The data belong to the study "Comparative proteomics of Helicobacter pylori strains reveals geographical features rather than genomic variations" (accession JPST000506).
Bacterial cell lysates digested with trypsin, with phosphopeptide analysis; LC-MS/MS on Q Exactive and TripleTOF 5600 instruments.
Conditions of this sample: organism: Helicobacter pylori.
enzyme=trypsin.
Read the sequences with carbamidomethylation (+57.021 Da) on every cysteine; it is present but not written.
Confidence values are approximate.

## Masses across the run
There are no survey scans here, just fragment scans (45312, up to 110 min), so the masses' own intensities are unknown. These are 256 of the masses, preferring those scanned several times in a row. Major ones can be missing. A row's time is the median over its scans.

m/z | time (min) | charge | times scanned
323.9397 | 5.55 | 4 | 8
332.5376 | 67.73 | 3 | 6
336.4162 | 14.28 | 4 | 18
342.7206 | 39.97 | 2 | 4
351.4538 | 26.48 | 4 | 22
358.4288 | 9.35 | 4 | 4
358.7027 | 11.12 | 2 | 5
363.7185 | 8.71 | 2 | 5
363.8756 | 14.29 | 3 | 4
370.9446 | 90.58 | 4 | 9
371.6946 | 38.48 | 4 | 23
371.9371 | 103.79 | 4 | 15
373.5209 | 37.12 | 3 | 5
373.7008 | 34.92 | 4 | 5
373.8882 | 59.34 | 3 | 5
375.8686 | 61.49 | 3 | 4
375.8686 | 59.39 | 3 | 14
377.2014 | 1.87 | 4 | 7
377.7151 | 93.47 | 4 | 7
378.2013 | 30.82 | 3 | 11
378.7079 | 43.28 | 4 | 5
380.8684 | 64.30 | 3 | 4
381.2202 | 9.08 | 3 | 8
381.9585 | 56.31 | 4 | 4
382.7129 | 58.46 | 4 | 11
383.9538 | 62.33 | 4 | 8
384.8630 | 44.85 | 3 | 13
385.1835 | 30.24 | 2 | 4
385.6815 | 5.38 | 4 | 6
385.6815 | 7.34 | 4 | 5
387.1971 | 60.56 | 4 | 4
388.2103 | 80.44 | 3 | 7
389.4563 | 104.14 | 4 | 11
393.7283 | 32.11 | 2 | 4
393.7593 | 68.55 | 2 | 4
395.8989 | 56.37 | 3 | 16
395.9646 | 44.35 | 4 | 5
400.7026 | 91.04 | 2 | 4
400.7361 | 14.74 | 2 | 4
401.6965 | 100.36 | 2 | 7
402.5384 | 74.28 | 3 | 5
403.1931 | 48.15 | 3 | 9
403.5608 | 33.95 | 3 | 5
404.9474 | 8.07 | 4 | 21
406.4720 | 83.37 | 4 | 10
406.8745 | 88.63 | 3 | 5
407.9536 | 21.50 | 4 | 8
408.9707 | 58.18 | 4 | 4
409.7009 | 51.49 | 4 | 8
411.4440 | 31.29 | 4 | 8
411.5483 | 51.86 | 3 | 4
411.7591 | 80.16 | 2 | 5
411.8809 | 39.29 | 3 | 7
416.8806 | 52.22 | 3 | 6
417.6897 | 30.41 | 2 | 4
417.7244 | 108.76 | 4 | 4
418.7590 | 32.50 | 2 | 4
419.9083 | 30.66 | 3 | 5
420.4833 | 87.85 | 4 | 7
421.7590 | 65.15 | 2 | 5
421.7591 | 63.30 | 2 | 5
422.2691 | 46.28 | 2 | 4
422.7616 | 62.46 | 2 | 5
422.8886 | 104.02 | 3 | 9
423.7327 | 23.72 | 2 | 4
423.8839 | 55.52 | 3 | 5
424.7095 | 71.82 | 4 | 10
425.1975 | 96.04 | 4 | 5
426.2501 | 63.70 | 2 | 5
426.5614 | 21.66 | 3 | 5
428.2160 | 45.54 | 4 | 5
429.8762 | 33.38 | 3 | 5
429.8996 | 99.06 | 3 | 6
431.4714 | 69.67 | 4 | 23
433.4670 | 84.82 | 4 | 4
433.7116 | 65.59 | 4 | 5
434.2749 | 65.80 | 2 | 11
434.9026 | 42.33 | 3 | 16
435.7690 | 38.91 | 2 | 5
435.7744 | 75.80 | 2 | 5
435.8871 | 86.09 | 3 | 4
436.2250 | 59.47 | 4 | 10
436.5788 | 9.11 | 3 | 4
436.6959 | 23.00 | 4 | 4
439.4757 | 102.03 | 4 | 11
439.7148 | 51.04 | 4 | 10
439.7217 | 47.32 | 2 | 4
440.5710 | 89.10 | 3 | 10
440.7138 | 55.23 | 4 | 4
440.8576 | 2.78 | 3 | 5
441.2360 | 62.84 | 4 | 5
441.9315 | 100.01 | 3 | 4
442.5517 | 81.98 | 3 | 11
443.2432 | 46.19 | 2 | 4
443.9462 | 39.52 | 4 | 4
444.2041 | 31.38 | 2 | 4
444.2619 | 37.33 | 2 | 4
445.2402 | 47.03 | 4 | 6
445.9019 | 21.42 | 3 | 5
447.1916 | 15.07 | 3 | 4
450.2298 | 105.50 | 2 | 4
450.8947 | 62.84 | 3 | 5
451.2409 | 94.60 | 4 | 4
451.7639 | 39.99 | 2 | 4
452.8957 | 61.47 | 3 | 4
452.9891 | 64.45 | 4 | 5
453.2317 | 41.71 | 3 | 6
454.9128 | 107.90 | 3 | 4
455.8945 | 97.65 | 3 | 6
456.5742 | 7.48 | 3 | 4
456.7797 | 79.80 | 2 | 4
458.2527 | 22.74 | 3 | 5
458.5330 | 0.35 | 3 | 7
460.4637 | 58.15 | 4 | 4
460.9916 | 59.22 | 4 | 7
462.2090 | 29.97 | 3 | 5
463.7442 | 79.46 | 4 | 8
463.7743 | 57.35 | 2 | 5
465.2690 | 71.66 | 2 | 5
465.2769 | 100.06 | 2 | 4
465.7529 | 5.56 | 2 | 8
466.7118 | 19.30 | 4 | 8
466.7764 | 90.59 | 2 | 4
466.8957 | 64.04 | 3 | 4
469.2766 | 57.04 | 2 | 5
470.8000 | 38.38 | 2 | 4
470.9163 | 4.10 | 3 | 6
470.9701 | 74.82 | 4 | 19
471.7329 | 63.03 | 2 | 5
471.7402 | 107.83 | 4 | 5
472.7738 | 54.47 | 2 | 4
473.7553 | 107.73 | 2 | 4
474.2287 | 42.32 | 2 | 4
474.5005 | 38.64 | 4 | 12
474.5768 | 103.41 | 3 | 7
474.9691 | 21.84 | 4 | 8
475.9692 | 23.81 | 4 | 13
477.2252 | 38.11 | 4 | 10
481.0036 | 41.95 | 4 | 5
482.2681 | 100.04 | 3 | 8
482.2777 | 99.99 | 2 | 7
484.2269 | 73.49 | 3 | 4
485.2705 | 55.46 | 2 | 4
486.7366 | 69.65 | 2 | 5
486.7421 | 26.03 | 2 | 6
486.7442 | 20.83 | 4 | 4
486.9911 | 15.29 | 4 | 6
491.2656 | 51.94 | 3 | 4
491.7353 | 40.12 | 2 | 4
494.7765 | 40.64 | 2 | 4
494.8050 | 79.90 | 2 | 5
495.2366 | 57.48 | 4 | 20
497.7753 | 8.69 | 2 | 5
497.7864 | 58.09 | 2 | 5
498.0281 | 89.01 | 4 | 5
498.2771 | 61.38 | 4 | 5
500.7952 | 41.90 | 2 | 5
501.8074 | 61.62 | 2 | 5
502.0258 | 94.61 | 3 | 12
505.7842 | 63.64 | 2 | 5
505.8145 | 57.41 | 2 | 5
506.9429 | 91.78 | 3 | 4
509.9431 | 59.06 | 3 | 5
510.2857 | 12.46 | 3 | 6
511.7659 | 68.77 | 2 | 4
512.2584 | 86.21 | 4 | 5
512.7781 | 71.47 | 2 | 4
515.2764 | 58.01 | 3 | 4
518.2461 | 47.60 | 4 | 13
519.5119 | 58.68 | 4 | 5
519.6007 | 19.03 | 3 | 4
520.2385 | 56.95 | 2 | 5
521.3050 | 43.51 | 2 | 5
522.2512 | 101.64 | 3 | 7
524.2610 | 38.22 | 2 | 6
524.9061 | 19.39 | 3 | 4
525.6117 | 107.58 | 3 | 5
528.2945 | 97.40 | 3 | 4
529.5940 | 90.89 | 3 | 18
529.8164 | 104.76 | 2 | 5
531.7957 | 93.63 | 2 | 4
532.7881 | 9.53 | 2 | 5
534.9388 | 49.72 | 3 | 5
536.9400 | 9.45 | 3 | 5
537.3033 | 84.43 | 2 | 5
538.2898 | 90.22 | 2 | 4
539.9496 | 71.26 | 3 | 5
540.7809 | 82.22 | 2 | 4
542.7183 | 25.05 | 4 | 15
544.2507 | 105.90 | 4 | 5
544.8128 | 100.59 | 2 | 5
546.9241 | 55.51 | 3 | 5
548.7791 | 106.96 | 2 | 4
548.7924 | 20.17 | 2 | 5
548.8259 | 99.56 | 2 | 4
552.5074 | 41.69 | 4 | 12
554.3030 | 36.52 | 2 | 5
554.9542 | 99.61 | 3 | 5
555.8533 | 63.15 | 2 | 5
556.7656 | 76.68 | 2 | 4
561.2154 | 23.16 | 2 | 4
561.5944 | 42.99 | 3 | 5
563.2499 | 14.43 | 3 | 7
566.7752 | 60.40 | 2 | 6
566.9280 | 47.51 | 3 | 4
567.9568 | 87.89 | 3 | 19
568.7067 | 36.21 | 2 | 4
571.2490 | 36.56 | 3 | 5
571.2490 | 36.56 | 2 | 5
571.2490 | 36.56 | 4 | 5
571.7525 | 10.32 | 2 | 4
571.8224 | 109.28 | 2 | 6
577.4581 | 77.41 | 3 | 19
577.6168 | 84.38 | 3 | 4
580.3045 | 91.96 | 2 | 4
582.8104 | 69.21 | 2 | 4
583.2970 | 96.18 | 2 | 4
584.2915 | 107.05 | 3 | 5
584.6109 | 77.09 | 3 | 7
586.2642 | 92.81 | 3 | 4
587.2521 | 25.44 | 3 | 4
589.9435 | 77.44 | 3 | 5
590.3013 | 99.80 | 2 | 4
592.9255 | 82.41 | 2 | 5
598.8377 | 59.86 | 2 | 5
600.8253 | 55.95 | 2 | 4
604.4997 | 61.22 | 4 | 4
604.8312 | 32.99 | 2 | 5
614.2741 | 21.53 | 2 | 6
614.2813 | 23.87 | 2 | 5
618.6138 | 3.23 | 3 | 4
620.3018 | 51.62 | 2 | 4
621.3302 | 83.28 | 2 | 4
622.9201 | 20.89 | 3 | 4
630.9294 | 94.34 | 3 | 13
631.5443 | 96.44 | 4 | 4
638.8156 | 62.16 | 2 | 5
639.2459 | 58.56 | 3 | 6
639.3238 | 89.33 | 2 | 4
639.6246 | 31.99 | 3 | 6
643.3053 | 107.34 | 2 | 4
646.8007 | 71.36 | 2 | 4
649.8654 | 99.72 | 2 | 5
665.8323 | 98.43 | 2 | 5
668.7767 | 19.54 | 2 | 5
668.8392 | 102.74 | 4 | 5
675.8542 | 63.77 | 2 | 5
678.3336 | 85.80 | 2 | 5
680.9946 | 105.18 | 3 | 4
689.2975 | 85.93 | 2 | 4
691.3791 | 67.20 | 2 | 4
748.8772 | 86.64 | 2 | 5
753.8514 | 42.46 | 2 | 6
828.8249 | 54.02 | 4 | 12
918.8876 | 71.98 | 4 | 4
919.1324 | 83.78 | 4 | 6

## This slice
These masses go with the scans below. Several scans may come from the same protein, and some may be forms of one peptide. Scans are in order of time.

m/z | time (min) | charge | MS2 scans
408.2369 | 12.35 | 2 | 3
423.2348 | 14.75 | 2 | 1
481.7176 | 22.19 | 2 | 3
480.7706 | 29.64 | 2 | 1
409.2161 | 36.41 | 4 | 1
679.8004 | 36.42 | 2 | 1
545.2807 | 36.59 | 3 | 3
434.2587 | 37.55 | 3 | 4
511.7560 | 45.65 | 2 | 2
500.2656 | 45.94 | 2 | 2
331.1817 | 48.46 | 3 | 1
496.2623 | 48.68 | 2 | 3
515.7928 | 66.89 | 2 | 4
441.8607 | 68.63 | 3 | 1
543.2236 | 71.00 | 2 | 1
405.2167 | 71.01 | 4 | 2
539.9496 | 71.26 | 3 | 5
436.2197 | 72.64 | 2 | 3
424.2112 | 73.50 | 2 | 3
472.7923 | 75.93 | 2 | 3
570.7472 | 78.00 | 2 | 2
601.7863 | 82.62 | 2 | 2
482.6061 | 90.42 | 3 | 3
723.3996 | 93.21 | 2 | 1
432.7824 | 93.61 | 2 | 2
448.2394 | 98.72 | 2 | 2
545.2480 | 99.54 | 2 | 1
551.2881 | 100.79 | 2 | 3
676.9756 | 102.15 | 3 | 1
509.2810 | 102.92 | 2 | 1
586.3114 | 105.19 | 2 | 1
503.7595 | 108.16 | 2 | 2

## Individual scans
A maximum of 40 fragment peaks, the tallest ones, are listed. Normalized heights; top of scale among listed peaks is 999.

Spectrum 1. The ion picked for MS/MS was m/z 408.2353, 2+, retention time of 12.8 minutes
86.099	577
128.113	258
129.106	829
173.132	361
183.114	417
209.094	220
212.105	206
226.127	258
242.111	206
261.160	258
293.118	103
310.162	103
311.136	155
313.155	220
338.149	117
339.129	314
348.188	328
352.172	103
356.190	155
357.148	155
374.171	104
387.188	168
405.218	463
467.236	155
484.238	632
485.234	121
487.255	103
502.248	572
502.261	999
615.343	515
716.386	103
Peak labels:
261.160	y2
348.188	y3
502.261	y5
615.343	y6
716.386	y7
485.234	y5-NH3
183.114	b2-H2O
173.132	a2
242.111	int(PGS)
86.099	immonium L/I
ID: VTIPGSNK
Chance of being right: 99%
From: HtrA (htrA, A0A5P6A8C4)

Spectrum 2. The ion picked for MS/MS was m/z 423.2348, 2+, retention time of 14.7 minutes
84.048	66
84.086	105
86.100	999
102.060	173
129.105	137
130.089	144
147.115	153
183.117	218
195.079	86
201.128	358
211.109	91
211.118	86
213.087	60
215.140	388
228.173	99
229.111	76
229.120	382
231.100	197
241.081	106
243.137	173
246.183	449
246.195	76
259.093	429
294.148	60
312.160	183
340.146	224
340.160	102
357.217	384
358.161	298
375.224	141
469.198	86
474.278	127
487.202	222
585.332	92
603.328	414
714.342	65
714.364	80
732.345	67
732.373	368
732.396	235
Peak labels:
147.115	y1
246.183	y2
375.224	y3
603.328	y5
732.373	y6
243.137	b2
228.173	y2-H2O
357.217	y3-H2O
585.332	y5-H2O
714.364	y6-H2O
215.140	a2
358.161	int(EEV)
487.202	int(EEVE)
ID: IEEVEVK
Chance of being right: 99%
From: HtrA (htrA, A0A5P6A8C4)

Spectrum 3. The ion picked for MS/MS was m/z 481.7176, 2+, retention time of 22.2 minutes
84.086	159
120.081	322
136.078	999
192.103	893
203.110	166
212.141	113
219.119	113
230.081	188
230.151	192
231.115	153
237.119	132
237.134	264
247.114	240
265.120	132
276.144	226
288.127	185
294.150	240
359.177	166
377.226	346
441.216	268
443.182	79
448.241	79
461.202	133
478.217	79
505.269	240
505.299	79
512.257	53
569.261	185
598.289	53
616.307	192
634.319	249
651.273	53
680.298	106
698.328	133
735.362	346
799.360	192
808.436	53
Peak labels:
294.150	y2
441.216	y3
512.257	y4
698.328	y6
799.360	y7
265.120	b2
230.151	y2-CH4SO
680.298	y6-H2O
247.114	b2-H2O
651.273	b6-H2O
237.119	a2
120.081	immonium F
136.078	immonium Y
ID: YTEGAFM[Oxidation]K
Chance of being right: 99%
From: Isocitrate dehydrogenase [NADP] (icd, P56063)

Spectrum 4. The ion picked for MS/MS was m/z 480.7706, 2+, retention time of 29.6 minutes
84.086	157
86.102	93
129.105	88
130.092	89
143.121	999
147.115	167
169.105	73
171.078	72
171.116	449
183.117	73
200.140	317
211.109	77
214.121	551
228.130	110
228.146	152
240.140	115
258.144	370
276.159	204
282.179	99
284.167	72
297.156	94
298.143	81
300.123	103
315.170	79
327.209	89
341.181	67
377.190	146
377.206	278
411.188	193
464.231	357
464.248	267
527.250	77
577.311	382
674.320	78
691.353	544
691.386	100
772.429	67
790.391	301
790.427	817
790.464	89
Peak labels:
147.115	y1
276.159	y2
377.206	y3
464.231	y4
577.311	y5
691.353	y6
790.427	y7
258.144	y2-H2O
674.320	y6-NH3
772.429	y7-H2O
ID: AVVNISTEK
Chance of being right: 99%
From: HtrA (htrA, A0A5P6A8C4)

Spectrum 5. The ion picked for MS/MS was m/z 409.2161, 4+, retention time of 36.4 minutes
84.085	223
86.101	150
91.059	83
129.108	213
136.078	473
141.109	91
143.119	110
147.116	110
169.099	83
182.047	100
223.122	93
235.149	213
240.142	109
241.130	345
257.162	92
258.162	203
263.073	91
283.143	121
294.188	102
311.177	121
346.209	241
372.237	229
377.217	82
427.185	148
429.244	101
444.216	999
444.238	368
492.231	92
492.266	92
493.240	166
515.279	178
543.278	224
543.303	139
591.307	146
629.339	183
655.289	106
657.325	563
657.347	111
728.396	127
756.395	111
Peak labels:
346.209	y3
493.240	y4
444.216	b4
543.278	b5
657.325	b6
756.395	b7
429.244	y4-CH4SO
240.142	b2-H2O
241.130	b2-NH3
311.177	b3-H2O
427.185	b4-NH3
728.396	a7
ID: TRADVNVASGGLM[Oxidation]AQK
Chance of being right: 90%
From: TonB-dependent receptor (B0X41_01930, A0AB36KEU0)

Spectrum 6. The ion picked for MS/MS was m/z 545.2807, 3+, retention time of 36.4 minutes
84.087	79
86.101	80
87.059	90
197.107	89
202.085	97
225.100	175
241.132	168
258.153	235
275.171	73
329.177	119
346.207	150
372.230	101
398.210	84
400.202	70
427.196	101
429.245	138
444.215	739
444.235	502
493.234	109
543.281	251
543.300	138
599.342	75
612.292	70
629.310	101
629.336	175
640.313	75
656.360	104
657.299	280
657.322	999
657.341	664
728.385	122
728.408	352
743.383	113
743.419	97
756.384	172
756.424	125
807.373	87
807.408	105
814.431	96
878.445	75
The same neutral mass as scan 5, at another charge and at about the same time. The peaks in common include scan 5's b4, b5, b6, b7, y3 and y4.
Peak labels:
275.171	y2
346.207	y3
493.234	y4
807.408	y8
878.445	y9
258.153	b2
444.215	b4
543.281	b5
657.322	b6
756.384	b7
329.177	y3-NH3
599.342	y6-CH4SO
656.360	y7-CH4SO
814.431	y9-CH4SO
241.132	b2-NH3
427.196	b4-NH3
640.313	b6-NH3
ID: TRADVNVASGGLM[Oxidation]AQK
Chance of being right: 99%
From: TonB-dependent receptor (B0X41_01930, A0AB36KEU0)

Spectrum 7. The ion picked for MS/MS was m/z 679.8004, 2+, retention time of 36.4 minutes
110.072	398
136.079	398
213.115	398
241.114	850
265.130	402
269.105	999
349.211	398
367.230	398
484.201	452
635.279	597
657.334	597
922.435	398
Peak labels:
349.211	y3
269.105	b2
484.201	b4
241.114	a2
110.072	immonium H
136.079	immonium Y
ID: MHTNESFYTTK
Chance of being right: 90%
From: Glycosyltransferase family 8 protein (F7218_06430, A0A7K1P199)

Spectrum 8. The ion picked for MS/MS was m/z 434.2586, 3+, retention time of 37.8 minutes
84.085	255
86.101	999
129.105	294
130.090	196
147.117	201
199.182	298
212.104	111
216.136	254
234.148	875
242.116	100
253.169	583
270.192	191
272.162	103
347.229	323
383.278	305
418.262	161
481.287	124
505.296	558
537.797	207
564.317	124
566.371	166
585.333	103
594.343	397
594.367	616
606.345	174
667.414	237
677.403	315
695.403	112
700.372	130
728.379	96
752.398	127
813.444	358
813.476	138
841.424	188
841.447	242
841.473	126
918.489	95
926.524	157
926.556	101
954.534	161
Peak labels:
234.148	y2
347.229	y3
418.262	y4
505.296	y5
606.345	y6
918.489	y9
537.797	y10^2
594.343	y11^2
383.278	b3
594.367	b5
954.534	b9
216.136	y2-H2O
585.333	y11-H2O^2
677.403	b6-H2O
199.182	a2
212.104	int(PN)
270.192	int(LR)
272.162	int(SAL)
481.287	int(LRPN)
ID: LLRPNTTSALSK
Chance of being right: 99%
From: TonB-dependent receptor (B0X41_01930, A0AB36KEU0)

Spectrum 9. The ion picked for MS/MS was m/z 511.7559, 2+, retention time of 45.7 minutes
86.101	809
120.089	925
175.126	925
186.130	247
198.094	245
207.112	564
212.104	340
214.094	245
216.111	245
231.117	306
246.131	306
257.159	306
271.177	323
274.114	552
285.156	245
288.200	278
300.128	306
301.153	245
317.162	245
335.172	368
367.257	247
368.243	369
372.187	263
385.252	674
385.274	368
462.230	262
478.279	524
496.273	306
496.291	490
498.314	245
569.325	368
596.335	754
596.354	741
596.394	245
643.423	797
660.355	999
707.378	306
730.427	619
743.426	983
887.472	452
Peak labels:
288.200	y2
385.252	y3
257.159	y4^2
660.355	y5
271.177	y2-NH3
496.291	y4-NH3
596.354	y5-CH4SO
887.472	y8-CH4SO
ID: AGSFM[Oxidation]QPLR
Chance of being right: 99%
From: Glutamate--tRNA ligase 1 (gltX1, P96551)

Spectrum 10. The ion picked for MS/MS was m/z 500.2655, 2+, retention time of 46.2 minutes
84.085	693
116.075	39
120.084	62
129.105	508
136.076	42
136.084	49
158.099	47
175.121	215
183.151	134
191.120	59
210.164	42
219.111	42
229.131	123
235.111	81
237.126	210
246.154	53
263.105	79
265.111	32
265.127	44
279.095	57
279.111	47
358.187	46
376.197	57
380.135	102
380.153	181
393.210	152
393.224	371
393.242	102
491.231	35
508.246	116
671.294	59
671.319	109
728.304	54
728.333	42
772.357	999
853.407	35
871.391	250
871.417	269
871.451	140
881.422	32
Peak labels:
175.121	y1
246.154	y2
393.224	y3
508.246	y4
671.319	y5
772.357	y6
871.417	y7
229.131	y2-NH3
376.197	y3-NH3
491.231	y4-NH3
853.407	y7-H2O
210.164	b2-H2O
219.111	int(FA)
279.095	int(YD)
136.076	immonium Y
ID: KVTYDFAR
Chance of being right: 99%
From: Isocitrate dehydrogenase [NADP] (icd, P56063)

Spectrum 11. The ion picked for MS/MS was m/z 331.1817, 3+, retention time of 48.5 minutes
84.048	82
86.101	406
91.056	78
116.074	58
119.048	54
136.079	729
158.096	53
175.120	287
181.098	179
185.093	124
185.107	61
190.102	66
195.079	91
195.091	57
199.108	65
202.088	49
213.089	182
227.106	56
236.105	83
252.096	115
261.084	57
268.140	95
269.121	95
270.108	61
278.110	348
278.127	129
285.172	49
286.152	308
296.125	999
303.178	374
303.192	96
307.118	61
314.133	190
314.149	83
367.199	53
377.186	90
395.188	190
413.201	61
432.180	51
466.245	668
Peak labels:
175.120	y1
303.178	y2
466.245	y3
213.089	b2
314.133	b3
413.201	b4
286.152	y2-NH3
195.079	b2-H2O
296.125	b3-H2O
395.188	b4-H2O
185.093	a2
181.098	int(PT-H2O)
199.108	int(PT)
136.079	immonium Y
ID: DPTVIYQR
Chance of being right: 99%
From: TonB-dependent receptor (B0X41_01930, A0AB36KEU0)

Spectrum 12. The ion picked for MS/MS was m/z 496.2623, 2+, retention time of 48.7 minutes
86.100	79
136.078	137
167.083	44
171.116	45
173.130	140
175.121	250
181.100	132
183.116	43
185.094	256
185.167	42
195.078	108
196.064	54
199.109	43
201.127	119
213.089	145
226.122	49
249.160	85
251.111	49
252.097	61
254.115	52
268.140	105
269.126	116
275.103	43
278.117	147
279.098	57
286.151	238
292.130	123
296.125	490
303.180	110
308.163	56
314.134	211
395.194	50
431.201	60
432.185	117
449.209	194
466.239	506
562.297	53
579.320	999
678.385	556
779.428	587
The same neutral mass as scan 11, at another charge and at about the same time. Recurring here: scan 11's b2, b3, y1, y2 and y3.
Peak labels:
175.121	y1
303.180	y2
466.239	y3
579.320	y4
678.385	y5
779.428	y6
213.089	b2
314.134	b3
286.151	y2-NH3
449.209	y3-NH3
562.297	y4-NH3
195.078	b2-H2O
296.125	b3-H2O
395.194	b4-H2O
185.094	a2
292.130	int(YQ)
136.078	immonium Y
ID: DPTVIYQR
Chance of being right: 99%
From: TonB-dependent receptor (B0X41_01930, A0AB36KEU0)

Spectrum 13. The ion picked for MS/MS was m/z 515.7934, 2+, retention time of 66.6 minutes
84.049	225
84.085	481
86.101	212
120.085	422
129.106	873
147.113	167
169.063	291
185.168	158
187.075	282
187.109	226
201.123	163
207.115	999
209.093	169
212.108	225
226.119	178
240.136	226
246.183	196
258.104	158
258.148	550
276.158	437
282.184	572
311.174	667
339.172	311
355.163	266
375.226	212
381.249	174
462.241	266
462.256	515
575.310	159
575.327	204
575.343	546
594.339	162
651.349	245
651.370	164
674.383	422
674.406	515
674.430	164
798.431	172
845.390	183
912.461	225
Peak labels:
147.113	y1
276.158	y2
375.226	y3
462.256	y4
575.343	y5
674.406	y6
258.104	b3
258.148	y2-H2O
169.063	b2-H2O
339.172	b4-H2O
ID: EGAVVISVEK
Chance of being right: 99%
From: HtrA (htrA, A0A5P6A8C4)

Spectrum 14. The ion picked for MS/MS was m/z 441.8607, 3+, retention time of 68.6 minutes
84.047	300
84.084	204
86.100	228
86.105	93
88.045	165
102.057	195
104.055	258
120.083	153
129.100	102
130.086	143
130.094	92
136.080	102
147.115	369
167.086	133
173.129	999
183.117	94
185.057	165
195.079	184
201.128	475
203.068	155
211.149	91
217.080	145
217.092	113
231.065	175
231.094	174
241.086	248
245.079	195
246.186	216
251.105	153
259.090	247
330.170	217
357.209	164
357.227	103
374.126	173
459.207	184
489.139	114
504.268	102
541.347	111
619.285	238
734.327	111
Peak labels:
147.115	y1
246.186	y2
504.268	y4
619.285	y5
734.327	y6
201.128	b2
330.170	b3
459.207	b4
130.086	y1-NH3
357.209	y3-H2O
183.117	b2-H2O
173.129	a2
374.126	int(DEE)
86.100	immonium L/I
102.057	immonium E
104.055	immonium M
ID: SLEEMDDEEVK
Chance of being right: 99%
From: UPF0174 protein HP_1588 (HP_1588, O26107) (or a close relative)

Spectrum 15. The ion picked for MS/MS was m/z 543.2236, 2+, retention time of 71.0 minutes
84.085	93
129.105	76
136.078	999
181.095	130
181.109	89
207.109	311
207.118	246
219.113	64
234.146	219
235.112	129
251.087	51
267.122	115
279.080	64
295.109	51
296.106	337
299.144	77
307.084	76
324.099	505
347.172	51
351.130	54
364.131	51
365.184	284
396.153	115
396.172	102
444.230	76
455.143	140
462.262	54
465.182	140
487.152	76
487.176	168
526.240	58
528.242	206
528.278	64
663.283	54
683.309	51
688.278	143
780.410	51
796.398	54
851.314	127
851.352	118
Peak labels:
234.146	y2
365.184	y3
528.242	y4
688.278	y5
851.352	y6
235.112	b2
347.172	y3-H2O
207.109	a2
296.106	int(YC-CO)
324.099	int(YC)
455.143	int(CYM)
136.078	immonium Y
ID: AYYCYMSK
Chance of being right: 99%
From: Glutamate--tRNA ligase 1 (gltX1, P96551)

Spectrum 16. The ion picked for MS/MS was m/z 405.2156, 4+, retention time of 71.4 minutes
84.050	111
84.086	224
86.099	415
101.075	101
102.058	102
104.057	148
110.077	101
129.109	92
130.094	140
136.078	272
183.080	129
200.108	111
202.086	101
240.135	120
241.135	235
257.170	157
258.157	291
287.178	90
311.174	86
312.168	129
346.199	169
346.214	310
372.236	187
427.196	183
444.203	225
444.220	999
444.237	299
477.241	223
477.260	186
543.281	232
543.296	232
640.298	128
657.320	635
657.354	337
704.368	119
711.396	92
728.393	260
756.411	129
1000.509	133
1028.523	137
Against scan 6, the neutral mass is about 15.99 Da lighter. The peaks in common include scan 6's b2, b4, b5, b6 and y3. Shifted by that mass: scan 6's y4 to 477.241.
Peak labels:
346.214	y3
477.241	y4
704.368	y7
258.157	b2
444.220	b4
543.281	b5
657.320	b6
756.411	b7
1028.523	b11
312.168	b3-NH3
427.196	b4-NH3
640.298	b6-NH3
86.099	immonium L/I
ID: TRADVNVASGGLMAQK
Chance of being right: 99%
From: TonB-dependent receptor (B0X41_01930, A0AB36KEU0)

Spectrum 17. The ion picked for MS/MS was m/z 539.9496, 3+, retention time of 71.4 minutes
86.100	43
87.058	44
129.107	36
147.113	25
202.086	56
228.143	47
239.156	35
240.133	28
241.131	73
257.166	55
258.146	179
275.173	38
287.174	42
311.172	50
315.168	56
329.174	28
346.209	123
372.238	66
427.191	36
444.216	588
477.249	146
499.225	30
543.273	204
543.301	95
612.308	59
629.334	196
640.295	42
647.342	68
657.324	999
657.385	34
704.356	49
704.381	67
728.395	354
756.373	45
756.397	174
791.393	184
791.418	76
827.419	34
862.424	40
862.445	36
Same neutral mass as scan 16, in a different charge state and at about the same time. Recurring here: that scan's b4, b6, b7, y3, y4 and y7.
Peak labels:
147.113	y1
275.173	y2
346.209	y3
477.249	y4
647.342	y6
704.381	y7
791.418	y8
862.445	y9
444.216	b4
657.324	b6
329.174	b6^2
756.397	b7
258.146	y2-NH3
241.131	b2-NH3
427.191	b4-NH3
640.295	b6-NH3
629.334	a6
315.168	int(VASG)
ID: TRADVNVASGGLMAQK
Chance of being right: 99%
From: TonB-dependent receptor (B0X41_01930, A0AB36KEU0)

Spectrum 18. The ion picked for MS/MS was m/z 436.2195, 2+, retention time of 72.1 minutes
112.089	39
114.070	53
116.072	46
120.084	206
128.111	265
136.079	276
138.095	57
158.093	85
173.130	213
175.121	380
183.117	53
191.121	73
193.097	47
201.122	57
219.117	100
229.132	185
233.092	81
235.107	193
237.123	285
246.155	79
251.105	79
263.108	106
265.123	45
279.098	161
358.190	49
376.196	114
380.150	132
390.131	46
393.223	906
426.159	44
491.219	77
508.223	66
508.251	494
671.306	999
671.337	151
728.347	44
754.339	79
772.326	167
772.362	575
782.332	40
Against scan 10, this peptide measures about 128.09 Da lighter. Shared peaks include scan 10's y1, y2, y3, y4, y5 and y6.
Peak labels:
175.121	y1
246.155	y2
393.223	y3
508.251	y4
671.306	y5
772.362	y6
201.122	b2
158.093	y1-NH3
229.132	y2-NH3
376.196	y3-NH3
491.219	y4-NH3
754.339	y6-H2O
173.130	a2
279.098	int(YD)
ID: VTYDFAR
Chance of being right: 99%
From: Isocitrate dehydrogenase [NADP] (icd, P56063)

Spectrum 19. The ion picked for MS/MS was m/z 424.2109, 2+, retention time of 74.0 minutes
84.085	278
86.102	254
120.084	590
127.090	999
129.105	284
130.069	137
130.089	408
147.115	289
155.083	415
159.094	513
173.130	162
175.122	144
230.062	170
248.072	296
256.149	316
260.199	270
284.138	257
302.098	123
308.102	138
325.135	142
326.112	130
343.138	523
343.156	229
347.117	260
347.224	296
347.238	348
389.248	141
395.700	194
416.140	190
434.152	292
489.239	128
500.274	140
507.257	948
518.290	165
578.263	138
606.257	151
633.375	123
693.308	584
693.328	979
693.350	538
Peak labels:
147.115	y1
260.199	y2
347.224	y3
507.257	y4
693.350	y5
395.700	y6^2
155.083	b2
130.089	y1-NH3
127.090	a2
416.140	int(WCS-H2O)
434.152	int(WCS)
159.094	immonium W
ID: GPWCSLK
Chance of being right: 99%
From: Isocitrate dehydrogenase [NADP] (icd, P56063)

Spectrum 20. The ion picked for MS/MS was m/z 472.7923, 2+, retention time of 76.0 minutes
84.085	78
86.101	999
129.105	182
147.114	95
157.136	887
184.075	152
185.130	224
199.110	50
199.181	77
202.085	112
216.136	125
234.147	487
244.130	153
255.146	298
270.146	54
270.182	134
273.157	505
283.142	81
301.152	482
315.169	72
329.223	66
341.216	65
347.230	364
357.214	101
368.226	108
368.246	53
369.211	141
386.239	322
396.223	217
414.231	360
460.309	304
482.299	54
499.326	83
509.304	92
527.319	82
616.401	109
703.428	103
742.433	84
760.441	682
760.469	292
Peak labels:
147.114	y1
234.147	y2
347.230	y3
460.309	y4
616.401	y6
703.428	y7
760.469	y8
185.130	b2
216.136	y2-H2O
329.223	y3-H2O
742.433	y8-H2O
157.136	a2
202.085	int(GSG)
244.130	int(SGV)
270.182	int(GVI)
301.152	int(GSGV)
315.169	int(LGSG)
357.214	int(SGVI)
ID: ALGSGVIISK
Chance of being right: 99%
From: HtrA (htrA, A0A5P6A8C4)

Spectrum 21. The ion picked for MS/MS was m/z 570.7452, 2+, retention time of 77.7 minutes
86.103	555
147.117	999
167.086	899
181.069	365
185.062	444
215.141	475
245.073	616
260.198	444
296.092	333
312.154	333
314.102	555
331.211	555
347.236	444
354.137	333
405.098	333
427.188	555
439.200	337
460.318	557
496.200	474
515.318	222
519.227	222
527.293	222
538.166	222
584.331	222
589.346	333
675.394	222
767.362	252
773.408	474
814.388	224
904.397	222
Peak labels:
260.198	y2
347.236	y3
460.318	y4
589.346	y5
ID: EM[Oxidation]CDELSIK
Chance of being right: 90%
From: UPF0174 protein HP_1588 (HP_1588, O26107) (or a close relative)

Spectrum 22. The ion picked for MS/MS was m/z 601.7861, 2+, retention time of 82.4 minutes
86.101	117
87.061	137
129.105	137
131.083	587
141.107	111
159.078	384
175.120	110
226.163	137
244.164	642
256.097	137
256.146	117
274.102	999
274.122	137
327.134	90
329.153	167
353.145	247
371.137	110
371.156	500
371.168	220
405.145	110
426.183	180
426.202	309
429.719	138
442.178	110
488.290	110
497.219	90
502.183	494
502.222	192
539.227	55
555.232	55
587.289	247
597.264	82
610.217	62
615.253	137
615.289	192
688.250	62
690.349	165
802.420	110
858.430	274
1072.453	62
Peak labels:
244.164	y2
488.290	y4
690.349	y6
858.430	y8
429.719	y8^2
159.078	b2
274.102	b3
256.097	b3-H2O
327.134	b4-H2O
131.083	a2
371.156	int(PASD)
405.145	int(ASDM)
ID: SADAPASDMIPK
Chance of being right: 99%
From: TonB-dependent receptor (B0X41_01930, A0AB36KEU0)

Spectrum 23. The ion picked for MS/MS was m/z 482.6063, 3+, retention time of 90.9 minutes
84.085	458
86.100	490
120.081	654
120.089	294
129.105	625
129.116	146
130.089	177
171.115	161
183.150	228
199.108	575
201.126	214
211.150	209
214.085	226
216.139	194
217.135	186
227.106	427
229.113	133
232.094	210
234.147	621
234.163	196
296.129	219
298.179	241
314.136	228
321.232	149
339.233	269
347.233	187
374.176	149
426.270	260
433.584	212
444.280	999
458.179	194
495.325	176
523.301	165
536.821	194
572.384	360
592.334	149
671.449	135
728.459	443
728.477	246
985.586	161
Peak labels:
234.147	y2
347.233	y3
444.280	y4
572.384	y5
671.449	y6
728.459	y7
985.586	y10
536.821	y11^2
433.584	y13^3
374.176	b3
130.089	y1-NH3
216.139	y2-H2O
426.270	y4-H2O
592.334	y12-H2O^2
217.135	a2
214.085	int(SSG-H2O)
232.094	int(SSG)
298.179	int(PIS)
314.136	int(PES)
120.081	immonium F
ID: FPESSGIGVKPISK
Chance of being right: 99%
From: Isocitrate dehydrogenase [NADP] (icd, P56063)

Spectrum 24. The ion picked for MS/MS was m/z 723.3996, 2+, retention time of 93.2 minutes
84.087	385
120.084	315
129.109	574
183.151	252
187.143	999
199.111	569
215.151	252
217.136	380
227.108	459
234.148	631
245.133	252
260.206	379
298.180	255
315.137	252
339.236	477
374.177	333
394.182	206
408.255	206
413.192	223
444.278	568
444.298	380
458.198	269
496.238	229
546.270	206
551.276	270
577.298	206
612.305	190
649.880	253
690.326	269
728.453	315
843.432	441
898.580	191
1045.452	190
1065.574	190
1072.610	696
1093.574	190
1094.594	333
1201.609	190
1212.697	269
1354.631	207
Peak labels:
234.148	y2
444.278	y4
898.580	y9
649.880	y13^2
245.133	b2
374.177	b3
1212.697	b12
217.136	a2
120.084	immonium F
ID: FPESSGVGIKPISK
Chance of being right: 30%
Other contenders: FPESSGIGVKPISK - 30%

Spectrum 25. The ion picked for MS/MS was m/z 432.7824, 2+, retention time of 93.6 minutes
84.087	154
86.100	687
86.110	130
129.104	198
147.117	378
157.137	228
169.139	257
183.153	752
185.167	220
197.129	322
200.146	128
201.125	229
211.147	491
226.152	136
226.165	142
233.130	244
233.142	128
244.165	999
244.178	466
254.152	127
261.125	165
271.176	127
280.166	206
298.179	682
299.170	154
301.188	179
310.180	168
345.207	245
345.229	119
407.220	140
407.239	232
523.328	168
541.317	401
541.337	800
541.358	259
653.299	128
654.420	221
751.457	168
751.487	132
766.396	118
Peak labels:
244.165	y2
345.207	y3
541.337	y5
271.176	y5^2
654.420	y6
751.457	y7
211.147	b2
129.104	y1-H2O
523.328	y5-H2O
280.166	int(PVT-H2O)
298.179	int(PVT)
ID: IPLPVTPK
Chance of being right: 99%
From: Outer membrane protein HefD (BB413_06290, A0A2A6XFN1)

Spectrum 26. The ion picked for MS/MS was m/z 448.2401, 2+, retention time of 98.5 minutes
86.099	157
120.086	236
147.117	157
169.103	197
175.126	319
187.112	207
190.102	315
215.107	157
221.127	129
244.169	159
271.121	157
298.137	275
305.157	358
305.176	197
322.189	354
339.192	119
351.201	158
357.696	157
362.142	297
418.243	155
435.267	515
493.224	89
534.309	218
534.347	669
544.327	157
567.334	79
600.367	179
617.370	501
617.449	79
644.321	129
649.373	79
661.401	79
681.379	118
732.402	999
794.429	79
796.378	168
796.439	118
Peak labels:
322.189	y2
435.267	y3
534.347	y4
681.379	y5
215.107	b2
362.142	b3
305.157	y2-NH3
418.243	y3-NH3
187.112	a2
86.099	immonium L/I
ID: VDM[Oxidation]VIFR
Chance of being right: 98%
From: Isocitrate dehydrogenase [NADP] (icd, P56063)

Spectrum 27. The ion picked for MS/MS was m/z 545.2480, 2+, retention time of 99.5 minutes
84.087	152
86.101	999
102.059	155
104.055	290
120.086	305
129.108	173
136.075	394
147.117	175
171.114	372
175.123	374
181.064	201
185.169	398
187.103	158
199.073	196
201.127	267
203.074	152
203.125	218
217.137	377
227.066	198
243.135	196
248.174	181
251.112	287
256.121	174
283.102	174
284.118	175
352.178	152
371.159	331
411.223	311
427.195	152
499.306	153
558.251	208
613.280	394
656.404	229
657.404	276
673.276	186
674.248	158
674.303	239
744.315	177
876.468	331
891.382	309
Peak labels:
411.223	y3
613.280	y5
744.315	y6
891.382	y7
171.114	a2
104.055	immonium M
136.075	immonium Y
ID: TPFMSDYTK
Chance of being right: 99%
From: Glycosyltransferase family 8 protein (F7218_06430, A0A7K1P199)

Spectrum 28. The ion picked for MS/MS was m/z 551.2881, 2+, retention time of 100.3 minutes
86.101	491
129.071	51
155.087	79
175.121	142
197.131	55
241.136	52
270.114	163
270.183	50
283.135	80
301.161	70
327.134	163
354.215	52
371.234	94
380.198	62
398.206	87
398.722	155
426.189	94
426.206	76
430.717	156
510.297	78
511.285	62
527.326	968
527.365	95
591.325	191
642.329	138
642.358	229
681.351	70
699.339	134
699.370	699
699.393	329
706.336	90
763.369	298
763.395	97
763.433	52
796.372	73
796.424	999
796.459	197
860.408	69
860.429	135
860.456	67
Peak labels:
175.121	y1
591.325	y5
763.369	y7
860.429	y8
430.717	y8^2
527.326	y5-CH4SO
642.358	y6-CH4SO
796.424	y8-CH4SO
ID: GALPGDGVLM[Oxidation]R
Chance of being right: 90%
From: TonB-dependent receptor (B0X41_01930, A0AB36KEU0)

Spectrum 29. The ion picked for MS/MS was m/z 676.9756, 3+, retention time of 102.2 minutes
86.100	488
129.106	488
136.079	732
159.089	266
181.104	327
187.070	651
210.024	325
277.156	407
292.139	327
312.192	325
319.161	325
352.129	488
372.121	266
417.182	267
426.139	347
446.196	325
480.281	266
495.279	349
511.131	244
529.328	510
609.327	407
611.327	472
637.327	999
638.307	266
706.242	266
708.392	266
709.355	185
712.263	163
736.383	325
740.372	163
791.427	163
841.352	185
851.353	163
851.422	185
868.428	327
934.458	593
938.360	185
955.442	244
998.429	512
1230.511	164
Peak labels:
480.281	y4
611.327	y5
740.372	y6
868.428	y7
637.327	b6
319.161	b6^2
736.383	b7
998.429	b9
609.327	a6
708.392	a7
ID: RHGATNVM[Oxidation]DYQEMGYLK
Chance of being right: 90%
From: Glutamate--tRNA ligase 1 (gltX1, P96551)

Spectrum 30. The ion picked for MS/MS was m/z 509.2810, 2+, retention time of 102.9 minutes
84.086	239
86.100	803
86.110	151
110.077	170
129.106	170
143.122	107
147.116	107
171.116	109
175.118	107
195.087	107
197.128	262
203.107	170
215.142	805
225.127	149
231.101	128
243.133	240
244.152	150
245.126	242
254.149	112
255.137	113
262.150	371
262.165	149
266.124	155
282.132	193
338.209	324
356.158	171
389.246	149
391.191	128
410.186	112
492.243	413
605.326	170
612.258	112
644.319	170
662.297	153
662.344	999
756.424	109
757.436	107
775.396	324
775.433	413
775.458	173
Peak labels:
175.118	y1
262.150	y2
391.191	y3
492.243	y4
605.326	y5
662.344	y6
775.433	y7
243.133	b2
245.126	y2-NH3
338.209	b3-H2O
ID: EILGITESR
Chance of being right: 99%
From: RNA polymerase sigma factor FliA (HK440_02960, A0AAE7ANX7)

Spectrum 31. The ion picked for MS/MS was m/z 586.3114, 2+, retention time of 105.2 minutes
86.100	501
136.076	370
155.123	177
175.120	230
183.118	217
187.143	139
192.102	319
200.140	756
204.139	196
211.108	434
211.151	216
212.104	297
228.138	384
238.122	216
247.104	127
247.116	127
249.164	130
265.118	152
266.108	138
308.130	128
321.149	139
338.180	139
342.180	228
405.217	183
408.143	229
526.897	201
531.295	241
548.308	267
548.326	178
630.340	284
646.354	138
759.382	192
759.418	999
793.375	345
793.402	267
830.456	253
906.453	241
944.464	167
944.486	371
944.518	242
Peak labels:
175.120	y1
338.180	y2
548.326	y4
759.418	y6
830.456	y7
944.486	y8
228.138	b2
342.180	b3
531.295	y4-NH3
211.108	b2-NH3
200.140	a2
212.104	int(PN)
136.076	immonium Y
ID: NLNAPNPLYR
Chance of being right: 99%
From: TonB-dependent receptor (B0X41_01930, A0AB36KEU0)

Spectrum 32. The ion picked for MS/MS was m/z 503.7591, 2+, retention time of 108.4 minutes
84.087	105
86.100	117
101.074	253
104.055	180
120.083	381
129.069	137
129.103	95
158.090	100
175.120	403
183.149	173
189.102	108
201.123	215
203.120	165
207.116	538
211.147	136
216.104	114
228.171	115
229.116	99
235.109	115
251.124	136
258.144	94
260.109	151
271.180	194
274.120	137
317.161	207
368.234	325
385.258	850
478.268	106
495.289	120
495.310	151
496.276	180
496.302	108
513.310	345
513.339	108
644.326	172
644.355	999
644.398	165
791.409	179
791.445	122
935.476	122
Peak labels:
175.120	y1
385.258	y3
513.310	y4
644.355	y5
791.409	y6
935.476	y8
158.090	y1-NH3
271.180	y2-NH3
368.234	y3-NH3
235.109	int(SF)
104.055	immonium M
120.083	immonium F
ID: AGSFMQPLR
Chance of being right: 99%
From: Glutamate--tRNA ligase 1 (gltX1, P96551)

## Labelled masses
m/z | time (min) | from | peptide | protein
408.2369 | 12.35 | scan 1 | VTIPGSNK | htrA
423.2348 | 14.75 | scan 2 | IEEVEVK | htrA
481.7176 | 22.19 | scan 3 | YTEGAFM[Oxidation]K | icd
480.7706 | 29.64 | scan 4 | AVVNISTEK | htrA
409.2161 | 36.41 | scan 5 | TRADVNVASGGLM[Oxidation]AQK | TonB-dependent receptor (A0AB36KEU0)
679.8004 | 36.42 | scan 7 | MHTNESFYTTK | Glycosyltransferase family 8 protein (A0A7K1P199)
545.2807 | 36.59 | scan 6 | TRADVNVASGGLM[Oxidation]AQK | TonB-dependent receptor (A0AB36KEU0)
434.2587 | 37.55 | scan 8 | LLRPNTTSALSK | TonB-dependent receptor (A0AB36KEU0)
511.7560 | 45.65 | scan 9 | AGSFM[Oxidation]QPLR | gltX1
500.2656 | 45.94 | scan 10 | KVTYDFAR | icd
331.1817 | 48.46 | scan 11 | DPTVIYQR | TonB-dependent receptor (A0AB36KEU0)
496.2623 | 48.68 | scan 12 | DPTVIYQR | TonB-dependent receptor (A0AB36KEU0)
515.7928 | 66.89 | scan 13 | EGAVVISVEK | htrA
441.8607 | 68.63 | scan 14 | SLEEMDDEEVK | HP_1588 (or a close relative)
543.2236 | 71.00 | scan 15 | AYYCYMSK | gltX1
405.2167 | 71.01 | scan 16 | TRADVNVASGGLMAQK | TonB-dependent receptor (A0AB36KEU0)
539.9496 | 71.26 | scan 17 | TRADVNVASGGLMAQK | TonB-dependent receptor (A0AB36KEU0)
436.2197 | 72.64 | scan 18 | VTYDFAR | icd
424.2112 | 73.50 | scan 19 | GPWCSLK | icd
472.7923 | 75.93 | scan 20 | ALGSGVIISK | htrA
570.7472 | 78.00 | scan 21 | EM[Oxidation]CDELSIK | HP_1588 (or a close relative)
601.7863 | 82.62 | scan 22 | SADAPASDMIPK | TonB-dependent receptor (A0AB36KEU0)
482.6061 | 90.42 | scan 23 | FPESSGIGVKPISK | icd
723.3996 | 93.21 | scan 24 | FPESSGVGIKPISK (only a guess) | -
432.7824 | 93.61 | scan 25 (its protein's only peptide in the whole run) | IPLPVTPK | Outer membrane protein HefD (A0A2A6XFN1) (rests on one peptide)
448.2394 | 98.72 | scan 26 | VDM[Oxidation]VIFR | icd
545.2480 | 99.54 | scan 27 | TPFMSDYTK | Glycosyltransferase family 8 protein (A0A7K1P199)
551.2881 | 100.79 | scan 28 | GALPGDGVLM[Oxidation]R | TonB-dependent receptor (A0AB36KEU0)
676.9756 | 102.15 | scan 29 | RHGATNVM[Oxidation]DYQEMGYLK | gltX1
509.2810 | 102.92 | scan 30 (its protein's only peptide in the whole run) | EILGITESR | RNA polymerase sigma factor FliA (A0AAE7ANX7) (rests on one peptide)
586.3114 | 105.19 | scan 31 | NLNAPNPLYR | TonB-dependent receptor (A0AB36KEU0)
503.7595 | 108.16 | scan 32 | AGSFMQPLR | gltX1

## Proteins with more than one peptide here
- Scans 1, 2, 4, 13 and 20: 5 peptides of HtrA (htrA, A0A5P6A8C4). These scans cover residues 55-63, 99-108, 127-134, 296-305 and 436-442 of its 476 residues.
- Scans 3, 10, 18, 19, 23 and 26: 6 peptides of Isocitrate dehydrogenase [NADP] (icd, P56063). These scans cover residues 156-162, 199-212, 245-252, 270-276 and 397-404 of its 425 residues.
- Scans 5, 6, 8, 11, 12, 16, 17, 22, 28 and 31: 6 peptides of TonB-dependent receptor (B0X41_01930, A0AB36KEU0). These scans cover residues 66-81, 264-275, 523-532, 611-629 and 831-842 of its 863 residues.
- Scans 7 and 27: 2 peptides of Glycosyltransferase family 8 protein (F7218_06430, A0A7K1P199). These scans cover residues 279-287 and 289-299 of its 398 residues.
- Scans 9, 15, 29 and 32: 3 peptides of Glutamate--tRNA ligase 1 (gltX1, P96551). These scans cover residues 96-103, 242-258 and 421-429 of its 463 residues.
- Scans 14 and 21: 2 peptides of UPF0174 protein HP_1588 (HP_1588, O26107). These scans cover residues 120-139 of its 253 residues. Each could also come from a close relative.